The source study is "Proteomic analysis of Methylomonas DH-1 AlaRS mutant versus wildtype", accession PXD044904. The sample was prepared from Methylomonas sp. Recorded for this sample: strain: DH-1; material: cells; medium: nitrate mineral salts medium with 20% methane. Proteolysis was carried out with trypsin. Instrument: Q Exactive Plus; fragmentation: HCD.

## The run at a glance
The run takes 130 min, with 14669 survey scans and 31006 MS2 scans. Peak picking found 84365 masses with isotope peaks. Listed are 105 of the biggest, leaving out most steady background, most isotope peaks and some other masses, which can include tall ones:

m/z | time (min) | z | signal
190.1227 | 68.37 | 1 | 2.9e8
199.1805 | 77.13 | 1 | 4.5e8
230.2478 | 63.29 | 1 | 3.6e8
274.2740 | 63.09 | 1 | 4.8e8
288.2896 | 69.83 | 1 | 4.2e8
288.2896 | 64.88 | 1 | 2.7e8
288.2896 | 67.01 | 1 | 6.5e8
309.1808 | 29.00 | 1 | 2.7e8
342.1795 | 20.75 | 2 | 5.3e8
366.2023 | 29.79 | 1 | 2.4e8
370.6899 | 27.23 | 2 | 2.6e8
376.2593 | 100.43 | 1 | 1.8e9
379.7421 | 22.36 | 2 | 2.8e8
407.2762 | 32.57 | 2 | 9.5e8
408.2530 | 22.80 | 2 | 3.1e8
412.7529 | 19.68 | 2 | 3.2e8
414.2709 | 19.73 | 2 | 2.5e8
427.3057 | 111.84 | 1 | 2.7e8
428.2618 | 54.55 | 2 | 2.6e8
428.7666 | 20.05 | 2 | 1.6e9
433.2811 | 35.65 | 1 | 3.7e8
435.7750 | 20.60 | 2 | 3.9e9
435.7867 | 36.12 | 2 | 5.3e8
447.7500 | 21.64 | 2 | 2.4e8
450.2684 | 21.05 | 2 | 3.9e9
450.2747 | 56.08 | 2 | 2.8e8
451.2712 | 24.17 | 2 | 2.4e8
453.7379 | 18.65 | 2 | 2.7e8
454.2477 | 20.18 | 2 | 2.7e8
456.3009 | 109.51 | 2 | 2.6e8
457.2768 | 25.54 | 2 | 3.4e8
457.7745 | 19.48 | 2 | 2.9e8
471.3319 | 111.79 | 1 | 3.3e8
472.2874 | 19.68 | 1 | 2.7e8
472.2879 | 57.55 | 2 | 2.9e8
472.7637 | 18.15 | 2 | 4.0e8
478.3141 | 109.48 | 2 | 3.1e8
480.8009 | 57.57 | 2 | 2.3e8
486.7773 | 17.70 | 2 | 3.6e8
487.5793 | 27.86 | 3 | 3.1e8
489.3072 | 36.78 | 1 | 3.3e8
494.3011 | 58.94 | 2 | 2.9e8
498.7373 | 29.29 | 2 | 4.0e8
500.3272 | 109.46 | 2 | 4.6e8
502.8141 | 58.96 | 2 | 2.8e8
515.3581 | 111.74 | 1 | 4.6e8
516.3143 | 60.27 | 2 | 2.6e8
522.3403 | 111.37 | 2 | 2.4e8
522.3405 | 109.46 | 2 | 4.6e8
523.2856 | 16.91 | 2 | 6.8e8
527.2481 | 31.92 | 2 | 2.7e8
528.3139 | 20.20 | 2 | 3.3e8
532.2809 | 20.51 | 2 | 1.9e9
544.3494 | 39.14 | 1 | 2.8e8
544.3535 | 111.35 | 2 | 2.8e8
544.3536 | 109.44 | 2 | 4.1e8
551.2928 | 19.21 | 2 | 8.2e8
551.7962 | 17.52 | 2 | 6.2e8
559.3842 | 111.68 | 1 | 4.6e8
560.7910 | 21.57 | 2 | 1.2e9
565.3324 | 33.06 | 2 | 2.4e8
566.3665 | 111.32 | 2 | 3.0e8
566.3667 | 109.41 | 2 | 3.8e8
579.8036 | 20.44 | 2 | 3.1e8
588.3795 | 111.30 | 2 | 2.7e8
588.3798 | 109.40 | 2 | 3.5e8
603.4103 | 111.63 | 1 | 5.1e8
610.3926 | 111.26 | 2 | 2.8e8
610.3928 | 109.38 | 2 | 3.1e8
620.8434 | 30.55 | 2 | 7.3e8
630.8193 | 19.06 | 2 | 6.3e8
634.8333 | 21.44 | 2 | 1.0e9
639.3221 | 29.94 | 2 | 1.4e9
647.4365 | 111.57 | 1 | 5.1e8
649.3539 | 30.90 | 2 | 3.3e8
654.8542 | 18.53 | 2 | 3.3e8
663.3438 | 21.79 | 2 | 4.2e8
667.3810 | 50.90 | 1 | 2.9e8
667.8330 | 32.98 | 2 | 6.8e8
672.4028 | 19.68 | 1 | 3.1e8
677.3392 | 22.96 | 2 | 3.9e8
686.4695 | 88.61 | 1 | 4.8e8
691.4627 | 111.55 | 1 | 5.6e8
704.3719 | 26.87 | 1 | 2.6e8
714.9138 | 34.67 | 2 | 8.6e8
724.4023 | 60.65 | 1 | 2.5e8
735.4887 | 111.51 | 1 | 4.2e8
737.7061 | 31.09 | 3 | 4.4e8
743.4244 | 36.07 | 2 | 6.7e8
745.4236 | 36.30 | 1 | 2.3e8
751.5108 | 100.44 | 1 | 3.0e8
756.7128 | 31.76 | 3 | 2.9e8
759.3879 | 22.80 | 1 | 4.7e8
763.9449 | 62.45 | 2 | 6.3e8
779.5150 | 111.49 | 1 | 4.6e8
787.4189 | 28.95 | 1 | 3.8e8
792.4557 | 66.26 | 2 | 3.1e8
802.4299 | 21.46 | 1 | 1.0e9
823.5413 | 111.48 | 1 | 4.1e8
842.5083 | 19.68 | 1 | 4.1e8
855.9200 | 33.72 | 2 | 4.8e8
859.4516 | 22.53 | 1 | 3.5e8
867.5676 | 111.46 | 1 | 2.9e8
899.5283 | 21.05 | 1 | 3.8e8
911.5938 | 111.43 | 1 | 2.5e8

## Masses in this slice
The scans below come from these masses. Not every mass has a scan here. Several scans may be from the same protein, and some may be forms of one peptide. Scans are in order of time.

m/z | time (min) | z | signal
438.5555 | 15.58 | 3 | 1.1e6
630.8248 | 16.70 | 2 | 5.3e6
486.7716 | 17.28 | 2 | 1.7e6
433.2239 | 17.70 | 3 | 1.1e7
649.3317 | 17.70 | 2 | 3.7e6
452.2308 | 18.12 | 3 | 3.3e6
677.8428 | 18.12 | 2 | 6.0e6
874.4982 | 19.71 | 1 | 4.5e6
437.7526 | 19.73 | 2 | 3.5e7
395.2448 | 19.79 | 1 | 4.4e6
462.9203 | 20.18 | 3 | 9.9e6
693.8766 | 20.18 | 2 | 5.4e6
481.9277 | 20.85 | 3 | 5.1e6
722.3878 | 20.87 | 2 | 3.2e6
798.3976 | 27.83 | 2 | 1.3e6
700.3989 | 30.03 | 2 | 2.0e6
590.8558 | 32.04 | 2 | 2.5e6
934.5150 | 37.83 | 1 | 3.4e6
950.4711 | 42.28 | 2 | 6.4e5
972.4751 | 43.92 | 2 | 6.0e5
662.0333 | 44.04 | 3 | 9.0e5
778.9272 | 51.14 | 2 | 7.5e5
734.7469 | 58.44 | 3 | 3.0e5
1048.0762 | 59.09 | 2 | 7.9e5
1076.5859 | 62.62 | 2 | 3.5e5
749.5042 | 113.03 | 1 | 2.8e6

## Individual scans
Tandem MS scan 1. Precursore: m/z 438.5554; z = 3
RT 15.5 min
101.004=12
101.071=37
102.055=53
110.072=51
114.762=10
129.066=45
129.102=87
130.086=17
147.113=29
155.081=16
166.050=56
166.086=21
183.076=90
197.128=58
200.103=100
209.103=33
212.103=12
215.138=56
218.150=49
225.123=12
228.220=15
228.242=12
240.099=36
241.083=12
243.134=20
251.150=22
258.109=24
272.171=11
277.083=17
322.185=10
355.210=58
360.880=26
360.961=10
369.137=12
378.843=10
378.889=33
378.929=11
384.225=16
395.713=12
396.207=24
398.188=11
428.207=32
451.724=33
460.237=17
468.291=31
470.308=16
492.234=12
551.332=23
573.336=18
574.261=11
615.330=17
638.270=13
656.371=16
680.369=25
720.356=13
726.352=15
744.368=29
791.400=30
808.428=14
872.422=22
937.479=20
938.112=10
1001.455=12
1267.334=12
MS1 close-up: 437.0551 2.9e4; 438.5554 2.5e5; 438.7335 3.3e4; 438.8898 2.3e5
Sequence: AQIEQEM[+15.9949]LHAK
Conf.: 99%
Runners-up: none
Source protein: ATP synthase subunit b (atpF, A0A177P837, Methylomonas koyamae)
Peak annotations: y1 147.113, y2 218.150, y3 355.210, y4 468.291, y5 615.330, y6 744.368, y7 872.422, y8 1001.455, b2 200.103, y1-18 129.102, y1-17 130.086, y5-64 551.332, y6-64 680.369, y6-18 726.352, y7-64 808.428, y7-17^2 428.207, y8-18^2 492.234, b2-17 183.076, internal-LHA 322.185, imm Q 101.071, imm E 102.055, imm H 110.072

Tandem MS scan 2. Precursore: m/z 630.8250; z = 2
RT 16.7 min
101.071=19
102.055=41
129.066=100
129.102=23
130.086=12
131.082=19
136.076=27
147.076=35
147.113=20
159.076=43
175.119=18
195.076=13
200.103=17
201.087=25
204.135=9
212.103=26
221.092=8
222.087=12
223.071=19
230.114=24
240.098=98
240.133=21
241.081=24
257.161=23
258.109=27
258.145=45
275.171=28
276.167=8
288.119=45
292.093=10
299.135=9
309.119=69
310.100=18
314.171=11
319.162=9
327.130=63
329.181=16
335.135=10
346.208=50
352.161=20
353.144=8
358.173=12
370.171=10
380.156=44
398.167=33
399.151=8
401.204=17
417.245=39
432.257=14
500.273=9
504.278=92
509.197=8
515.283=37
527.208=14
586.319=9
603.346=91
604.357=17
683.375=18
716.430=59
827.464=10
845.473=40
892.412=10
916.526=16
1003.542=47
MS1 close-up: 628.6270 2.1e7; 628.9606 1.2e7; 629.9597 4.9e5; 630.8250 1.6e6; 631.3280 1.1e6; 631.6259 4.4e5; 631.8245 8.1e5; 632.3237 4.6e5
Sequence: EQSAEIVSAAQK
Conf.: 99%
Runners-up: none
Source protein: ATP synthase subunit b (atpF, A0A177P837, Methylomonas koyamae)
Peak annotations: y1 147.113, y2 275.171, y3 346.208, y4 417.245, y5 504.278, y6 603.346, y7 716.430, y8 845.473, y10 1003.542, b2 258.109, y1-18 129.102, y1-17 130.086, y2-18 257.161, y2-17 258.145, y3-17 329.181, y6-17 586.319, y8-18 827.464, b2-18 240.098, b2-17 241.081, b3-18 327.130, b4-18 398.167, b4-17 399.151, b5-18 527.208, a1 102.055, a2 230.114, internal-SA-28 131.082, internal-SA 159.076, internal-AQ 200.103, internal-AE 201.087, internal-SAE 288.119, internal-AEI 314.171, internal-SAAQ 358.173, internal-SAEI 401.204, imm Q 101.071

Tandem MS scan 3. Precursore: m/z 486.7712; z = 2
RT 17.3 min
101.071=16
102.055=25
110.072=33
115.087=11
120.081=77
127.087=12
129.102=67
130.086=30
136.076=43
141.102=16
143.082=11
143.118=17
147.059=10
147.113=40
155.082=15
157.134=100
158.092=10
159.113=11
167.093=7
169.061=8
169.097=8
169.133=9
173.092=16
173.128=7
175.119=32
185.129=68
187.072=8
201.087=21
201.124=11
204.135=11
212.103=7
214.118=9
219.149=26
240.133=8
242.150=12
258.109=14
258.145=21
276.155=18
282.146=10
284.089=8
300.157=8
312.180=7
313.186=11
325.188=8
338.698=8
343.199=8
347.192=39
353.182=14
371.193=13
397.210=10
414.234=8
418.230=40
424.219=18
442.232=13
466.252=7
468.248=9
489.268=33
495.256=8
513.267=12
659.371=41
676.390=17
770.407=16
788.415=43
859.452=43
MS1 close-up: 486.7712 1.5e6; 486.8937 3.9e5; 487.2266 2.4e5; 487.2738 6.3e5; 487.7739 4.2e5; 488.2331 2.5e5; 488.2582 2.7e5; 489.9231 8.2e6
Sequence: IAEGLAAAEK
Conf.: 99%
Runners-up: none
Source protein: ATP synthase subunit b (atpF, A0A177P837, Methylomonas koyamae)
Peak annotations: y1 147.113, y2 276.155, y3 347.192, y4 418.230, y5 489.268, y7 659.371, y8 788.415, y9 859.452, b2 185.129, b4 371.193, y1-18 129.102, y1-17 130.086, y2-18 258.145, y8-18 770.407, b4-18 353.182, a2 157.134, a4 343.199, internal-AA-28 115.087, internal-AA 143.082, internal-EG-18 169.061, internal-AE-28 173.092, internal-EG 187.072, internal-AE 201.087, internal-AAA 214.118, internal-GLA 242.150, internal-AEG 258.109, internal-EGL-18 282.146, internal-EGL 300.157, internal-GLAA 313.186, imm E 102.055

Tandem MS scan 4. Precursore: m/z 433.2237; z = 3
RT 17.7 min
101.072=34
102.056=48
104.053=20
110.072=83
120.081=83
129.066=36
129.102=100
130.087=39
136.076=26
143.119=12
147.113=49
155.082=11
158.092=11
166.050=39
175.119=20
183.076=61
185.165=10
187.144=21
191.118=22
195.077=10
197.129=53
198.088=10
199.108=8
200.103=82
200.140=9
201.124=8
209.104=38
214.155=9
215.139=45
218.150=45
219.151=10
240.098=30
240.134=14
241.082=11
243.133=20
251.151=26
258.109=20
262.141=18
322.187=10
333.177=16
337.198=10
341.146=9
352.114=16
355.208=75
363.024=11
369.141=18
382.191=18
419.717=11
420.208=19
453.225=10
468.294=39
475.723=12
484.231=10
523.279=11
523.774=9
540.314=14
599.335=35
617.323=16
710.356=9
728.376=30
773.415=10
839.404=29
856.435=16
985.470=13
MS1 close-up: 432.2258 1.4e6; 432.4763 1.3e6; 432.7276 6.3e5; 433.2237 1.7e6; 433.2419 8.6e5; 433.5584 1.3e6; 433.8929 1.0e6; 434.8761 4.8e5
Compared with scan 1, the neutral mass is about 16.00 Da lighter. Recurring here: scan 1's b2, y1, y2, y3 and y4. Shifted by that mass: scan 1's y5 to 599.335, y6 to 728.376, y7 to 856.435, y8 to 985.470.
Sequence: AQIEQEMLHAK
Conf.: 99%
Runners-up: none
Source protein: ATP synthase subunit b (atpF, A0A177P837, Methylomonas koyamae)
Peak annotations: y1 147.113, y2 218.150, y3 355.208, y4 468.294, y5 599.335, y6 728.376, y7 856.435, y8 985.470, b2 200.103, y1-18 129.102, y1-17 130.087, y2-18 200.140, y2-17 201.124, y3-18 337.198, y7-17 839.404, y7-18^2 419.717, y7-17^2 420.208, b2-17 183.076, internal-HA 209.104, internal-IE-28 215.139, internal-EQ-18 240.098, internal-IE 243.133, internal-LH 251.151, internal-EQ 258.109, internal-LHA 322.187, internal-MLH 382.191, internal-MLHA 453.225, imm Q 101.072, imm E 102.056, imm M 104.053, imm H 110.072

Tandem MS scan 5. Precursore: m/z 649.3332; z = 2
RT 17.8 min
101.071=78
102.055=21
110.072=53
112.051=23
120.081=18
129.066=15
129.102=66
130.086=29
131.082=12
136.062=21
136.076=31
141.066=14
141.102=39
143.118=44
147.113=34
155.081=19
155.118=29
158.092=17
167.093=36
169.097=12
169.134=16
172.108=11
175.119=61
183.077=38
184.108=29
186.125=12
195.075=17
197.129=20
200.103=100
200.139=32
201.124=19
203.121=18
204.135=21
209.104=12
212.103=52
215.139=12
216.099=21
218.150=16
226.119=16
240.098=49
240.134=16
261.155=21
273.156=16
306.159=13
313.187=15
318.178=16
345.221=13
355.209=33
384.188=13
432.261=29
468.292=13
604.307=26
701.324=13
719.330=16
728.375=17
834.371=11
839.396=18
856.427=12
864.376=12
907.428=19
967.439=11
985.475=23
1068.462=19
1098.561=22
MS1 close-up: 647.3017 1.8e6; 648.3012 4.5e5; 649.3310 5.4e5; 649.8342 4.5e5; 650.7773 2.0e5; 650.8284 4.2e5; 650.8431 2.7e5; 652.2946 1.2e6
Same neutral mass as scan 4, at another charge and at about the same time. Recurring here: scan 4's b2, y1, y2, y3, y4, y6, y7 and y8.
Sequence: AQIEQEMLHAK
Conf.: 99%
Runners-up: none
Source protein: ATP synthase subunit b (atpF, A0A177P837, Methylomonas koyamae)
Peak annotations: y1 147.113, y2 218.150, y3 355.209, y4 468.292, y6 728.375, y7 856.427, y8 985.475, y9 1098.561, b2 200.103, b3 313.187, y1-18 129.102, y1-17 130.086, y2-18 200.139, y2-17 201.124, b2-17 183.077, a2 172.108, imm Q 101.071, imm E 102.055, imm H 110.072

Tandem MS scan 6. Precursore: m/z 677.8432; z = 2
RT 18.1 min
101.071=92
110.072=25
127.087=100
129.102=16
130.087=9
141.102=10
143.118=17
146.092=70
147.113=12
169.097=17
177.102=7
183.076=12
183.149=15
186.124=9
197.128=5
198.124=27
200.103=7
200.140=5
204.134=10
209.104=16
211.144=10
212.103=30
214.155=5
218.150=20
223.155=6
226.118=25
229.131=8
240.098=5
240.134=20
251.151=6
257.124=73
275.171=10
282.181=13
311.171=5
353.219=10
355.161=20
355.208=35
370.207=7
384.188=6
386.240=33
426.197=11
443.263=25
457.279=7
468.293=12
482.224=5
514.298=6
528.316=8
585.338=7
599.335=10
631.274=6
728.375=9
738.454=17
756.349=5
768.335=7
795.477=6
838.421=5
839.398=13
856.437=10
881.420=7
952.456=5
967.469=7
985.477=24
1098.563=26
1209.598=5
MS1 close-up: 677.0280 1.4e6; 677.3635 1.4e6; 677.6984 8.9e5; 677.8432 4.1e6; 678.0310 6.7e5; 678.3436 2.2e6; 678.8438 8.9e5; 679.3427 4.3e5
Compared with scan 5, this peptide measures about 57.02 Da heavier. The peaks in common include scan 5's y1, y2, y3, y4, y6, y7, y8 and y9. Shifted by that mass: that scan's b2 to 257.124, b3 to 370.207.
Sequence: [+57.0215]-AQIEQEMLHAK
Conf.: 65%
Runners-up: none
Source protein: ATP synthase subunit b (atpF, A0A177P837, Methylomonas koyamae), if the peptide is right
Peak annotations: y1 147.113, y2 218.150, y3 355.208, y4 468.293, y5 599.335, y6 728.375, y7 856.437, y8 985.477, y9 1098.563, b2 257.124, b3 370.207, b6 756.349, y1-18 129.102, y1-17 130.087, y2-18 200.140, y7-18 838.421, y8-18 967.469, y10-17 1209.598, b2-17 240.098, b4-17 482.224, a1 101.071, a2 229.131, imm H 110.072

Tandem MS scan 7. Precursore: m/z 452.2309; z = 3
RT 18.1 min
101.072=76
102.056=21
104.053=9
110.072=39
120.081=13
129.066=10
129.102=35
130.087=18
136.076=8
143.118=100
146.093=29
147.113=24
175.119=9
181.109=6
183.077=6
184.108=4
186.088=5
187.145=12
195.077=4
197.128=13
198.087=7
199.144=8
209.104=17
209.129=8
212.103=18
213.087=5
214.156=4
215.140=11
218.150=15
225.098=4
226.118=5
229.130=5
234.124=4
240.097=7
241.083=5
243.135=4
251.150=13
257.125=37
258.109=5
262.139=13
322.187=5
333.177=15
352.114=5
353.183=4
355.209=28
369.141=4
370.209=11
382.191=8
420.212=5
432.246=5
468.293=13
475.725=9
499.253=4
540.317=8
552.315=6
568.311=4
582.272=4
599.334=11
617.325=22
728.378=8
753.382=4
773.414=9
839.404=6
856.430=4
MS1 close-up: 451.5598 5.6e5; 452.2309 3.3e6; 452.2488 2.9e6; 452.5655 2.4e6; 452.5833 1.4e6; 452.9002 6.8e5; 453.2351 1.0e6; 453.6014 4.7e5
Compared with scan 5, this peptide measures about 57.02 Da heavier. Recurring here: scan 5's y1, y2, y3, y4, y6 and y7. Shifted by that mass: scan 5's b2 to 257.125, b3 to 370.209.
Sequence: [+57.0215]-AQIEQEMLHAK
Conf.: 80%
Runners-up: none
Source protein: ATP synthase subunit b (atpF, A0A177P837, Methylomonas koyamae), if the peptide is right
Peak annotations: y1 147.113, y2 218.150, y3 355.209, y4 468.293, y5 599.334, y6 728.378, y7 856.430, b1 129.066, b2 257.125, b3 370.209, b4 499.253, y1-18 129.102, y1-17 130.087, y7-17 839.404, y7-17^2 420.212, b2-17 240.097, b3-17 353.183, a1 101.072, a2 229.130, internal-LHA 322.187, internal-MLH 382.191, imm E 102.056, imm M 104.053, imm H 110.072

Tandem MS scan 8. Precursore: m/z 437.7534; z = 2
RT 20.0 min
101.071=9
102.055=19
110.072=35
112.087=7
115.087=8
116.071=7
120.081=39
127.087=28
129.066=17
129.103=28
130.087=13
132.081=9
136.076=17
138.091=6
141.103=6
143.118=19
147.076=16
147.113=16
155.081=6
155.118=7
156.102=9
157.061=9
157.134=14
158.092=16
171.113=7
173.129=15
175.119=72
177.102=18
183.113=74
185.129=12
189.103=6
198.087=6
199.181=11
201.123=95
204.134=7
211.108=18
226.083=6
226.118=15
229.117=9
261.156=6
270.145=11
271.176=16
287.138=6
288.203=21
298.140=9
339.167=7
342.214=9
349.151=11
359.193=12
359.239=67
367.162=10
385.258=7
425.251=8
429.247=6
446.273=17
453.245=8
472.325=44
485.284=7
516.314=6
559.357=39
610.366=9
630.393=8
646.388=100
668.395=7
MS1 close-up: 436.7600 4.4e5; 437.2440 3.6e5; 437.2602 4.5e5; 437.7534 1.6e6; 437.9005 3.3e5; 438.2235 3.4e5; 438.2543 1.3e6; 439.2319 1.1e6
Sequence: EVSSLALR
Conf.: 99%
Runners-up: none
Source protein: ATP synthase subunit b (atpF, A0A177P837, Methylomonas koyamae)
Peak annotations: y1 175.119, y2 288.203, y3 359.239, y4 472.325, y5 559.357, y6 646.388, b2 229.117, y1-17 158.092, y2-17 271.176, y3-17 342.214, b2-18 211.108, b3-18 298.140, a1 102.055, a2 201.123, internal-LA-28 157.134, internal-LA 185.129, internal-SSLA 359.193, imm R-17 112.087

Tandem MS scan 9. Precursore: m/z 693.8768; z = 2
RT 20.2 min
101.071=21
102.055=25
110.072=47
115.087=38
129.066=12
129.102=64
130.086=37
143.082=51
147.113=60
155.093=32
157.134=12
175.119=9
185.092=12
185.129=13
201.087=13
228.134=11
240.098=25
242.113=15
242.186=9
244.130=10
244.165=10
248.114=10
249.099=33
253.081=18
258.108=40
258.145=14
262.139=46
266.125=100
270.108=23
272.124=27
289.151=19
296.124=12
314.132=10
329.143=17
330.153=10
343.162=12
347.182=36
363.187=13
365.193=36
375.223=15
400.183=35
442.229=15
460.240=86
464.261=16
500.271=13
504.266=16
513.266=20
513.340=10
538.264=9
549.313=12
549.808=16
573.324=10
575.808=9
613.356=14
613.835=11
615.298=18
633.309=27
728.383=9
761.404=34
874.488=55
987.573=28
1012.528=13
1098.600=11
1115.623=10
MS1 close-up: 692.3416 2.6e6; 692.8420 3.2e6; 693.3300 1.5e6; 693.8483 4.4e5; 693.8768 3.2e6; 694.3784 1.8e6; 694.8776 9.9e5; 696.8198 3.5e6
Sequence: AAEQILKEEIDK
Conf.: 99%
Runners-up: none
Source protein: ATP synthase subunit b (atpF, A0A177P837, Methylomonas koyamae)
Peak annotations: y1 147.113, y2 262.139, y3 375.223, y4 504.266, y5 633.309, y6 761.404, y7 874.488, y8 987.573, y9 1115.623, b2 143.082, b3 272.124, b4 400.183, b5 513.266, b9 1012.528, y1-18 129.102, y1-17 130.086, y5-18 615.298, y9-17 1098.600, y9-18^2 549.313, y9-17^2 549.808, y10-18^2 613.835, a2 115.087, a3 244.130, internal-AEQ 329.143, internal-AEQI 442.229, internal-LKEE 500.271, imm Q 101.071, imm E 102.055

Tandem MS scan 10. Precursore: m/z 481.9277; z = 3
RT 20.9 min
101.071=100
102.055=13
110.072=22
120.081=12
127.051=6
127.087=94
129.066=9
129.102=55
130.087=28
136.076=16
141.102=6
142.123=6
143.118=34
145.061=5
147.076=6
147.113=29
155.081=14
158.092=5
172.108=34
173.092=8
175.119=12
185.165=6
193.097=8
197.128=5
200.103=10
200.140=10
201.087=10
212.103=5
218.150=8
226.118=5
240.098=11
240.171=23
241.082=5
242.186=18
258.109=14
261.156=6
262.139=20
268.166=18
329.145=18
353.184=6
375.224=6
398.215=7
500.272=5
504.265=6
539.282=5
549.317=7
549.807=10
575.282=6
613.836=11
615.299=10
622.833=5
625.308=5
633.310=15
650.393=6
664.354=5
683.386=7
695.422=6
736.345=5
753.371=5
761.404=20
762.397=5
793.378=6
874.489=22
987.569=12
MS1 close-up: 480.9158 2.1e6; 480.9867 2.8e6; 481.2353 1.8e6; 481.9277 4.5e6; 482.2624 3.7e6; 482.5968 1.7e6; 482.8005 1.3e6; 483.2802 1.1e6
Against scan 9, the neutral mass is about 57.02 Da heavier. Recurring here: scan 9's y1, y2, y3, y4, y5, y6, y7 and y8. Shifted by that mass: that scan's b2 to 200.103, b3 to 329.145.
Sequence: [+57.0215]-AAEQILKEEIDK
Conf.: 85%
Runners-up: none
Source protein: ATP synthase subunit b (atpF, A0A177P837, Methylomonas koyamae)
Peak annotations: y1 147.113, y2 262.139, y3 375.224, y4 504.265, y5 633.310, y6 761.404, y7 874.489, y8 987.569, y10^2 622.833, b1 129.066, b2 200.103, b3 329.145, y1-18 129.102, y1-17 130.087, y5-18 615.299, y9-18^2 549.317, y9-17^2 549.807, y10-18^2 613.836, a1 101.071, a2 172.108, internal-AE-28 173.092, internal-AE 201.087, internal-EQ-18 240.098, internal-LK 242.186, internal-EQ 258.109, internal-LKEE 500.272, imm E 102.055

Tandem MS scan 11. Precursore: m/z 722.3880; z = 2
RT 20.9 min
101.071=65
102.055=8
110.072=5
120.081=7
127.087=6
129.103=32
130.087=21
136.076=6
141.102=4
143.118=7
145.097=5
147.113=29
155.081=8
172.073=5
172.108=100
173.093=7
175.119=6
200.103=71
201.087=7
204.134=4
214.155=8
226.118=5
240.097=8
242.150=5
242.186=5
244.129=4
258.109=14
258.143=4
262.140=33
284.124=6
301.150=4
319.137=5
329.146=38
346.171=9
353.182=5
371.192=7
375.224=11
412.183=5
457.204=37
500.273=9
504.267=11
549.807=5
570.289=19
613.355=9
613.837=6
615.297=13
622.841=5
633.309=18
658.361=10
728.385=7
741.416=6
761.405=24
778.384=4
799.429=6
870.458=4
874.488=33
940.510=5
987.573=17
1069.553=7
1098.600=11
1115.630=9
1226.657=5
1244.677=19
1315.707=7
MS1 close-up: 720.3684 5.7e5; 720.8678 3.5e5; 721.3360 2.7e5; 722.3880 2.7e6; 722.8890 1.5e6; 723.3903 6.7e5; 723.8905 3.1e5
Same neutral mass as scan 10, in a different charge state and at about the same time. Shared peaks include that scan's y2, y3, y4, y5, y6, y7, y8 and y10^2.
Sequence: [+57.0215]-AAEQILKEEIDK
Conf.: 90%
Runners-up: none
Source protein: ATP synthase subunit b (atpF, A0A177P837, Methylomonas koyamae)
Peak annotations: y1 147.113, y2 262.140, y3 375.224, y4 504.267, y5 633.309, y6 761.405, y7 874.488, y8 987.573, y9 1115.630, y10 1244.677, y10^2 622.841, y11 1315.707, y11^2 658.361, b2 200.103, b3 329.146, b4 457.204, b5 570.289, b8 940.510, b9 1069.553, y1-18 129.103, y1-17 130.087, y2-18 244.129, y5-18 615.297, y9-17 1098.600, y9-17^2 549.807, y10-18 1226.657, y10-18^2 613.837, a1 101.071, a2 172.108, a3 301.150, internal-AE-28 173.093, internal-AE 201.087, internal-QI-28 214.155, internal-EQ-18 240.097, internal-QI 242.150, internal-LK 242.186, internal-EQ 258.109, internal-KE 258.143, internal-EQI-18 353.182, internal-EQI 371.192, internal-LKEE 500.273, imm E 102.055

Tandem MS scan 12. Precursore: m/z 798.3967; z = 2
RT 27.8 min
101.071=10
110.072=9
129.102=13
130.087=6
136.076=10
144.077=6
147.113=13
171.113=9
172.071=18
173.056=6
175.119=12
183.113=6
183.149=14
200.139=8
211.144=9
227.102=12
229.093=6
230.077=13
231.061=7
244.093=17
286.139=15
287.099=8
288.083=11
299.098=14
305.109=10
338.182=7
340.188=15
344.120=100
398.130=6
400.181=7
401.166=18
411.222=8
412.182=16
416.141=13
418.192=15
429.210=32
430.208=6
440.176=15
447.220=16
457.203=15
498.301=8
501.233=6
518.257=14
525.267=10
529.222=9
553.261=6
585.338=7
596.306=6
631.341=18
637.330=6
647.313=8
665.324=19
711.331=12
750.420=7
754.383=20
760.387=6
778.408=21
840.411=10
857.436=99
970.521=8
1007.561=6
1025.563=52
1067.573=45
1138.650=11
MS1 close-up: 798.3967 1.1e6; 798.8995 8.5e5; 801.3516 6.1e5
Sequence: IGDDQPIPELANADK
Conf.: 99%
Runners-up: none
Source protein: Type II secretion system protein GspD (A1356_20815, A0AA91D9K8, Methylomonas koyamae)
Peak annotations: y1 147.113, y4 447.220, y5 518.257, y6 631.341, y7 760.387, y8 857.436, y9 970.521, y10 1067.573, b2 171.113, b3 286.139, b4 401.166, b5 529.222, y1-18 129.102, y1-17 130.087, y4-18 429.210, y5-17 501.233, y8-17 840.411, internal-GDD 288.083, internal-IPE 340.188, internal-PELA 411.222, internal-GDDQ 416.141, internal-PELAN 525.267, internal-PELANA 596.306, imm Q 101.071

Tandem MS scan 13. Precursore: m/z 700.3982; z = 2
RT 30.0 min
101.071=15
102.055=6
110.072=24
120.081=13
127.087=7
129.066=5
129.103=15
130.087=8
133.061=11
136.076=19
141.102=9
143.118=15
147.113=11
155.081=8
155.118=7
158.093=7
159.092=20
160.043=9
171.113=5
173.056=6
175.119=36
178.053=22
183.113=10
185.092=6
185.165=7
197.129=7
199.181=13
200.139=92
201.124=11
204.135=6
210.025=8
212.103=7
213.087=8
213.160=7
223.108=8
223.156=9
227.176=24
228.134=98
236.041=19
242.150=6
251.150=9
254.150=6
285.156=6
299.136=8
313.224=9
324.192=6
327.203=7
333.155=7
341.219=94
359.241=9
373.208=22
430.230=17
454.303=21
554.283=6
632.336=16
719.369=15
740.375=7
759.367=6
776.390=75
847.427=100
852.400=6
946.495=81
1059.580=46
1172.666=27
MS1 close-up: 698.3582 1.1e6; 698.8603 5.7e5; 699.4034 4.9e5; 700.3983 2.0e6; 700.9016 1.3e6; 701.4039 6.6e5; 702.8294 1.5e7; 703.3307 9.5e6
Sequence: NILLVAGSGSEIAR
Conf.: 99%
Runners-up: none
Source protein: Type II secretion system protein GspD (A1356_20815, A0AA91D9K8, Methylomonas koyamae)
Peak annotations: y1 175.119, y3 359.241, y6 632.336, y7 719.369, y8 776.390, y9 847.427, y10 946.495, y11 1059.580, y12 1172.666, b2 228.134, b3 341.219, b4 454.303, y1-17 158.093, y8-17 759.367, b3-17 324.192, a2 200.139, a3 313.224, internal-AG-28 101.071, internal-AG 129.066, internal-VA-28 143.118, internal-VA 171.113, internal-LV-28 185.165, internal-IL-28 199.181, internal-LV 213.160, internal-IL 227.176, imm E 102.055

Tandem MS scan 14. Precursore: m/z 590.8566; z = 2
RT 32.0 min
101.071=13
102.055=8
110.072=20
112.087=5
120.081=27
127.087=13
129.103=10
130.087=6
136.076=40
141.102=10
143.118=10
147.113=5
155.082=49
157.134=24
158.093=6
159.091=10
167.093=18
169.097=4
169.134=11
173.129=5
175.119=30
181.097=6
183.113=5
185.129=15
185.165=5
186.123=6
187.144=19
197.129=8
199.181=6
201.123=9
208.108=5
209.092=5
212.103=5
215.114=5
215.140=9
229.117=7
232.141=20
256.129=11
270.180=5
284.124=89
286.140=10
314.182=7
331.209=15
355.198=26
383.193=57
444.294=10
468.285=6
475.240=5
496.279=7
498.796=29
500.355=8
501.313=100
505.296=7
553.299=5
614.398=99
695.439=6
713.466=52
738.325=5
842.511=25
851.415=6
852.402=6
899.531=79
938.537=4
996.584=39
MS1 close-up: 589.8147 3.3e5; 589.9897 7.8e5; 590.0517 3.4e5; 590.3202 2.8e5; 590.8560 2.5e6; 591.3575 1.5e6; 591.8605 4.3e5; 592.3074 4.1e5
Sequence: IAPGEVIGIVGR
Conf.: 99%
Runners-up: none
Source protein: Peptidase C39 (A1355_21615, A0A177P0L5, Methylomonas koyamae)
Peak annotations: y1 175.119, y2 232.141, y3 331.209, y4 444.294, y5 501.313, y6 614.398, y7 713.466, y8 842.511, y9 899.531, y10 996.584, y10^2 498.796, b2 185.129, y1-17 158.093, y2-17 215.114, y3-17 314.182, a2 157.134, internal-PG-28 127.087, internal-AP-28 141.102, internal-PG 155.082, internal-AP 169.097, internal-EV-28 201.123, internal-EV 229.117, internal-VIG 270.180, internal-PGE 284.124, internal-GEV 286.140, internal-PGEV 383.193, internal-PGEVI 496.279, internal-PGEVIG 553.299, imm E 102.055, imm R-17 112.087

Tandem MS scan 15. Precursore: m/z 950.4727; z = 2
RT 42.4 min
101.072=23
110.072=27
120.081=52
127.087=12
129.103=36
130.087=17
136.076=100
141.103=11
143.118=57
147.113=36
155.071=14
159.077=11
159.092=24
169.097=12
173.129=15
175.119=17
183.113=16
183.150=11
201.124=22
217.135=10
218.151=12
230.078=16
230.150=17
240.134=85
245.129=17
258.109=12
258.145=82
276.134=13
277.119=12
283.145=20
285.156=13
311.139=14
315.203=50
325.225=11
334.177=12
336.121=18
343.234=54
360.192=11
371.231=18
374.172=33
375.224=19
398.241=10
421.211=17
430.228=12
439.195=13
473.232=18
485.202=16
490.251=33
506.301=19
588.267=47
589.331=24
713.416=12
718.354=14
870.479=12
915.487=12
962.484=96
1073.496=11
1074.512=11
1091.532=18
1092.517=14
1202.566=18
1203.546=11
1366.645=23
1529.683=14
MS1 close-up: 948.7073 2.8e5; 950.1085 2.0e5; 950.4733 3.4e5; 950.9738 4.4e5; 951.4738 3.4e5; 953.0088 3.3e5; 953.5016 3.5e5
Sequence: LSGIYFQEPFEVDVEK
Conf.: 99%
Runners-up: none
Source protein: Type II secretion system protein GspD (A1356_20815, A0AA91D9K8, Methylomonas koyamae)
Peak annotations: y1 147.113, y3 375.224, y4 490.251, y8 962.484, y9 1091.532, y11 1366.645, b2 201.124, b3 258.145, b4 371.231, y1-18 129.103, y1-17 130.087, y10-17 1202.566, b2-18 183.113, b3-18 240.134, a2 173.129, a3 230.150, a4 343.234, internal-PF-28 217.135, internal-PF 245.129, internal-QE 258.109, internal-FQ 276.134, internal-FE 277.119, internal-YF-28 283.145, internal-YF 311.139, internal-GIY 334.177, internal-EPF 374.172, internal-SGIY 421.211, internal-YFQ 439.195, internal-PFEVD 588.267, imm Q 101.072, imm F 120.081, imm Y 136.076

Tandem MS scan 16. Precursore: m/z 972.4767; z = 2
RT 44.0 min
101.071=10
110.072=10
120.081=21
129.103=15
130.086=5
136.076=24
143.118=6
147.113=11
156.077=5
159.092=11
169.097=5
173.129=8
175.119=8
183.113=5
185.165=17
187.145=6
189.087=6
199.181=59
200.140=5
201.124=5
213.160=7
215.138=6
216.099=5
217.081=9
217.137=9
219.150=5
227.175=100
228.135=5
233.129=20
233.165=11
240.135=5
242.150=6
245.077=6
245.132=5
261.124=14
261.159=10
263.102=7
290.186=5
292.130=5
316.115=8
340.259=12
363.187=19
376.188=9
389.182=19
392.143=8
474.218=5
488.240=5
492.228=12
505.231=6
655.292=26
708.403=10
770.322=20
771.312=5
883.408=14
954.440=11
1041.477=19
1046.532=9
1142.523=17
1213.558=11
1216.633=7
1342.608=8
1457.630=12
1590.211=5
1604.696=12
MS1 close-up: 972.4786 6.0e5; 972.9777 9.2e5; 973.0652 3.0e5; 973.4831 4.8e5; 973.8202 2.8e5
Sequence: ILIFDEATSALDYESEK
Conf.: 99%
Runners-up: none
Source protein: Peptidase C39 (A1355_21615, A0A177P0L5, Methylomonas koyamae)
Peak annotations: y1 147.113, y3 363.187, y4 492.228, y5 655.292, y6 770.322, y7 883.408, y8 954.440, y9 1041.477, y10 1142.523, y11 1213.558, y12 1342.608, y13 1457.630, y14 1604.696, b2 227.175, b3 340.259, y1-18 129.103, y1-17 130.086, y4-18 474.218, a2 199.181, internal-TS 189.087, internal-ES 217.081, internal-IF-28 233.165, internal-DE 245.077, internal-IF 261.159, internal-FD 263.102, internal-DEA 316.115, internal-IFD 376.188, internal-FDE 392.143, internal-IFDE 505.231, imm F 120.081, imm Y 136.076

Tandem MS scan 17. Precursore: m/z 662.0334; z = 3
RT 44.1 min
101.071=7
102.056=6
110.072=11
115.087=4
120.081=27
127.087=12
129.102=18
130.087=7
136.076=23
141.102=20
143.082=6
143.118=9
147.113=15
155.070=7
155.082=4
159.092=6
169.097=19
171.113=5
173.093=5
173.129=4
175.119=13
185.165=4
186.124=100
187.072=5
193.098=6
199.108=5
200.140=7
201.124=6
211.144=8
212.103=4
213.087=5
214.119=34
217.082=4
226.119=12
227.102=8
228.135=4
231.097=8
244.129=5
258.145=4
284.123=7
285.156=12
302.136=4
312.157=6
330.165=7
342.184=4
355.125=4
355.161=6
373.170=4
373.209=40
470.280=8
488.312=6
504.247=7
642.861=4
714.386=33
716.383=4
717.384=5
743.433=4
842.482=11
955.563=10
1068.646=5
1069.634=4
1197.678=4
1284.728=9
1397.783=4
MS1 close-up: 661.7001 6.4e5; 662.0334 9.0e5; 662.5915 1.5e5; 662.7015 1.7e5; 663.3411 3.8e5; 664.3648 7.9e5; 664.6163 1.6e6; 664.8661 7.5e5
Sequence: NVAATELSEILKPLMPEK as its M+1 isotope
Conf.: 99%
Runners-up: none
Source protein: Type II secretion system protein GspD (A1356_20815, A0AA91D9K8, Methylomonas koyamae)
Peak annotations: y1 147.113, y3 373.209, y4 504.247, y6 714.386, y7 842.482, y8 955.563, y9 1068.646, y10 1197.678, y11 1284.728, y11^2 642.861, b2 214.119, b3 285.156, y1-18 129.102, y1-17 130.087, y2-18 258.145, a2 186.124, internal-AA-28 115.087, internal-AA 143.082, internal-VA-28 143.118, internal-AT-18 155.082, internal-VA 171.113, internal-AT 173.093, internal-LS-28 173.129, internal-PE-28 199.108, internal-LS 201.124, internal-PL 211.144, internal-TE-18 213.087, internal-SE 217.082, internal-AAT-18 226.119, internal-PE 227.102, internal-TE 231.097, internal-AAT 244.129, internal-ATE-18 284.123, internal-ATE 302.136, internal-ELS-18 312.157, internal-ELS 330.165, internal-PLM 342.184, internal-AATE 373.170, internal-KPLM 470.280, imm E 102.056

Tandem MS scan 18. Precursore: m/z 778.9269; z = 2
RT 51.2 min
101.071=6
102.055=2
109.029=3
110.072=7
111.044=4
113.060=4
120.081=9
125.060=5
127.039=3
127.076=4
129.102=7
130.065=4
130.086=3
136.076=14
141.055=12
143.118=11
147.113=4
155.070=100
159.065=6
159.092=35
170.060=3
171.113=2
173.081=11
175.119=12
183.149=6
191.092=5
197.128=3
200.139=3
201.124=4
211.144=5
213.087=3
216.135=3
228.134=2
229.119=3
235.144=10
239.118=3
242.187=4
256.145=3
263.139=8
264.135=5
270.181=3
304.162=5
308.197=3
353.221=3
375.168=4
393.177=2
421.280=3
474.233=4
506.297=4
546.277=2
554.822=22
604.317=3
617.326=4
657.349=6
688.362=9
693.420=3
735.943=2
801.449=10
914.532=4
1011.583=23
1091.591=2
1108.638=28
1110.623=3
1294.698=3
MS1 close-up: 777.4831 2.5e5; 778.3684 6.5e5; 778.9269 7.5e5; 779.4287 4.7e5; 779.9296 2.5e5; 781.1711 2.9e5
Sequence: YVWPPIIAALEER
Conf.: 99%
Runners-up: none
Source protein: ATP synthase subunit b (atpF, A0A177P837, Methylomonas koyamae)
Peak annotations: y1 175.119, y2 304.162, y5 617.326, y6 688.362, y7 801.449, y8 914.532, y9^2 506.297, y10 1108.638, y10^2 554.822, b2 263.139, b4 546.277, a2 235.144, internal-PPI 308.197, internal-PPII 421.280, imm E 102.055, imm Y 136.076, imm W 159.092

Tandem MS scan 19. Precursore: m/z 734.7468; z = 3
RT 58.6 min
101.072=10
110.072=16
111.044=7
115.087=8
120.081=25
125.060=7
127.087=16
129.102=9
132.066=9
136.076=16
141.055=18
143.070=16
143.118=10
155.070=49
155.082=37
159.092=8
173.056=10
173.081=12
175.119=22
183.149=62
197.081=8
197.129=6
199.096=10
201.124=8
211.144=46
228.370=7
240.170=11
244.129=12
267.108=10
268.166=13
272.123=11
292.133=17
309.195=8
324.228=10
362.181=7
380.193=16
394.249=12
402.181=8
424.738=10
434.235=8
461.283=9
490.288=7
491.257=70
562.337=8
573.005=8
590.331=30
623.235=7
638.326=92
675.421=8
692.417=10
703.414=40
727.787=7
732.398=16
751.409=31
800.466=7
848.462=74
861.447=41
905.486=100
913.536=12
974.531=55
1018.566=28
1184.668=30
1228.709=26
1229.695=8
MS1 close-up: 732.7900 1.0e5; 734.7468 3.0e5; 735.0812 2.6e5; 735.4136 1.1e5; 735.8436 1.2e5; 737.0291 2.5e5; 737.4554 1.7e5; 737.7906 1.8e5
Sequence: DGVPLLHEIPLIGPLFGGTTR
Conf.: 99%
Runners-up: none
Source protein: Type II secretion system protein GspD (A1356_20815, A0AA91D9K8, Methylomonas koyamae)
Peak annotations: y1 175.119, y4 434.235, y5 491.257, y6 638.326, y7 751.409, y8 848.462, y8^2 424.738, y9 905.486, y10 1018.566, y12 1228.709, b2 173.056, b3 272.123, b7 732.398, b8 861.447, b9 974.531, b11 1184.668, a3 244.129, internal-GP-28 127.087, internal-GP 155.082, internal-PL-28 183.149, internal-VP 197.129, internal-PL 211.144, internal-HE 267.108, internal-IGP 268.166, internal-PLL 324.228, internal-LHE-18 362.181, internal-LHE 380.193, internal-PLLHE 590.331, internal-PLLHEI 703.414, imm H 110.072, imm F 120.081

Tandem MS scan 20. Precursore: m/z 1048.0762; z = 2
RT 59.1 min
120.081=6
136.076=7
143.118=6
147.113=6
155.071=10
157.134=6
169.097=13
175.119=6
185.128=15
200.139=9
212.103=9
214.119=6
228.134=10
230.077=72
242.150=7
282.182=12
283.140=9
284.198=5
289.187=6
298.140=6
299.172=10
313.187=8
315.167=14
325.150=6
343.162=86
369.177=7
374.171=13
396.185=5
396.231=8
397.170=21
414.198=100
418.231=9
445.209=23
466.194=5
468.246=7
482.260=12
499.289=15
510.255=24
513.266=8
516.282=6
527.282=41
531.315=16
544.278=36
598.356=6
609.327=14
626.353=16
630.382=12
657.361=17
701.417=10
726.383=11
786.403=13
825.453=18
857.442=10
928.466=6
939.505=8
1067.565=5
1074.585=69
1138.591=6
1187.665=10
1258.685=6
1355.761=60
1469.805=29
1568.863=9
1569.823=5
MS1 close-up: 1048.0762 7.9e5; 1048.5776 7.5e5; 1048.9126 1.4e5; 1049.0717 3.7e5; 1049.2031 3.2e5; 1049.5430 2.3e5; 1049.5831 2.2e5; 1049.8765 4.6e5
Sequence: DNIALVNPALPFEAVIEAAK
Conf.: 98%
Runners-up: none
Source protein: Peptidase C39 (A1355_21615, A0A177P0L5, Methylomonas koyamae)
Peak annotations: y1 147.113, y3 289.187, y4 418.231, y5 531.315, y6 630.382, y7 701.417, y10 1074.585, y11 1187.665, y13 1355.761, y14 1469.805, y15 1568.863, b2 230.077, b3 343.162, b4 414.198, b5 527.282, b6 626.353, y2-18 200.139, b3-18 325.150, b4-18 396.185, b4-17 397.170, b5-17 510.255, b6-17 609.327, a3 315.167, a5 499.289, a6 598.356, internal-IA-28 157.134, internal-PA 169.097, internal-IA 185.128, internal-NP 212.103, internal-VN 214.119, internal-NI 228.134, internal-PAL 282.182, internal-NPA 283.140, internal-ALV 284.198, internal-NIA 299.172, internal-PFE 374.171, internal-PFEA 445.209, internal-PFEAV 544.278, internal-PFEAVI 657.361, imm F 120.081

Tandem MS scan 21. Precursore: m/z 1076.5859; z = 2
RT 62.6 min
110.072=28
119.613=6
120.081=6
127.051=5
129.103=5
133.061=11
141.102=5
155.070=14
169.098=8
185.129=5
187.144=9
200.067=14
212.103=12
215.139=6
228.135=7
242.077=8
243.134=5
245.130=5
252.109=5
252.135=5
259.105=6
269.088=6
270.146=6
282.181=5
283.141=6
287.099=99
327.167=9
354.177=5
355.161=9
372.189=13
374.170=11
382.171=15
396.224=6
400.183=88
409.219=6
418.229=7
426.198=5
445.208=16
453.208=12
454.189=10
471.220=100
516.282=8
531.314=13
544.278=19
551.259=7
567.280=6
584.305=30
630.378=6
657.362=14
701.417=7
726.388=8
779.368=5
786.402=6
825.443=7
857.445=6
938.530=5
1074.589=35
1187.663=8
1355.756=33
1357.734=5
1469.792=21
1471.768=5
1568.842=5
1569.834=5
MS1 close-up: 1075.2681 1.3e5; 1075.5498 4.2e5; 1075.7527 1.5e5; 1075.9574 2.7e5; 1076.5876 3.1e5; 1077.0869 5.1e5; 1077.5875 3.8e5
Compared with scan 20, the neutral mass is about 57.02 Da heavier. Recurring here: scan 20's y5, y6, y7, y10, y11, y13, y14 and y15. Shifted by that mass: that scan's b2 to 287.099, b3 to 400.183, b4 to 471.220, b5 to 584.305.
Sequence: [+57.0215]-DNIALVNPALPFEAVIEAAK
Conf.: 65%
Runners-up: D[+57.0215]NIALVNPALPFEAVIEAAK 10%
Source protein: Peptidase C39 (A1355_21615, A0A177P0L5, Methylomonas koyamae), if the peptide is right
Peak annotations under the best match: y4 418.229, y5 531.314, y6 630.378, y7 701.417, y10 1074.589, y11 1187.663, y13 1355.756, y14 1469.792, y15 1568.842, b2 287.099, b3 400.183, b4 471.220, b5 584.305, y1-18 129.103, y14-18^2 726.388, b2-18 269.088, b3-18 382.171, b4-18 453.208, b4-17 454.189, b5-17 567.280, a2 259.105, a3 372.189, internal-PA-28 141.102, internal-PA 169.098, internal-IA 185.129, internal-NP 212.103, internal-IE-28 215.139, internal-NI 228.135, internal-IE 243.134, internal-PF 245.130, internal-PAL 282.181, internal-NPA 283.141, internal-PFE 374.170, internal-NPAL 396.224, internal-PFEA 445.208, internal-PFEAV 544.278, internal-PFEAVI 657.362, imm F 120.081, y15 M+1 1569.834

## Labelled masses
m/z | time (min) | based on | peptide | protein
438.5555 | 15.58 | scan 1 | AQIEQEM[+15.9949]LHAK | atpF
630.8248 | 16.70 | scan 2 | EQSAEIVSAAQK | atpF
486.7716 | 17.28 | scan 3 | IAEGLAAAEK | atpF
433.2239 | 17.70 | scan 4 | AQIEQEMLHAK | atpF
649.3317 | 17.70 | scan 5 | AQIEQEMLHAK | atpF
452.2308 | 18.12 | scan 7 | [+57.0215]-AQIEQEMLHAK (uncertain) | atpF, if the peptide is right
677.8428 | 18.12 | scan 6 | [+57.0215]-AQIEQEMLHAK (uncertain) | atpF, if the peptide is right
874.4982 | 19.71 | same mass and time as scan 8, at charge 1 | EVSSLALR | atpF
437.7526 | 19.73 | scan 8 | EVSSLALR | atpF
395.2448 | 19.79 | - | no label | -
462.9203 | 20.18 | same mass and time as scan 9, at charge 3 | AAEQILKEEIDK | atpF
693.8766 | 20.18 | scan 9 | AAEQILKEEIDK | atpF
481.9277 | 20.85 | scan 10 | [+57.0215]-AAEQILKEEIDK | atpF
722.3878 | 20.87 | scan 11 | [+57.0215]-AAEQILKEEIDK | atpF
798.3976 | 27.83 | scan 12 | IGDDQPIPELANADK | Type II secretion system protein GspD (A0AA91D9K8)
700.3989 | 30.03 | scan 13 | NILLVAGSGSEIAR | Type II secretion system protein GspD (A0AA91D9K8)
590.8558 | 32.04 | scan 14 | IAPGEVIGIVGR | Peptidase C39 (A0A177P0L5)
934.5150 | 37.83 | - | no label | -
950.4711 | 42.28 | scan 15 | LSGIYFQEPFEVDVEK | Type II secretion system protein GspD (A0AA91D9K8)
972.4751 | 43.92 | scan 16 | ILIFDEATSALDYESEK | Peptidase C39 (A0A177P0L5)
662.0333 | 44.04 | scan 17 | NVAATELSEILKPLMPEK as its M+1 isotope | Type II secretion system protein GspD (A0AA91D9K8)
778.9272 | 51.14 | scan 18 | YVWPPIIAALEER | atpF
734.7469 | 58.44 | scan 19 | DGVPLLHEIPLIGPLFGGTTR | Type II secretion system protein GspD (A0AA91D9K8)
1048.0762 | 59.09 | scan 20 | DNIALVNPALPFEAVIEAAK | Peptidase C39 (A0A177P0L5)
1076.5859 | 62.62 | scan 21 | [+57.0215]-DNIALVNPALPFEAVIEAAK (uncertain) | Peptidase C39 (A0A177P0L5), if the peptide is right
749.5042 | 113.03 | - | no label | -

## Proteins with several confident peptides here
- Scans 1, 2, 3, 4, 5, 8, 9, 10, 11 and 18: 6 peptides of ATP synthase subunit b (atpF, A0A177P837, Methylomonas koyamae). These scans cover residues 24-36, 40-49, 70-81, 107-117 and 123-142 of its 157 residues. Scans 6 and 7 may belong here too.
- Scans 12, 13, 15, 17 and 19: 5 peptides of Type II secretion system protein GspD (A1356_20815, A0AA91D9K8, Methylomonas koyamae). These scans cover residues 40-54, 196-213, 223-236, 692-712 and 745-760 of its 766 residues.
- Scans 14, 16 and 20: 3 peptides of Peptidase C39 (A1355_21615, A0A177P0L5, Methylomonas koyamae). These scans cover residues 524-535, 593-612 and 658-674 of its 741 residues. Scan 21 may belong here too.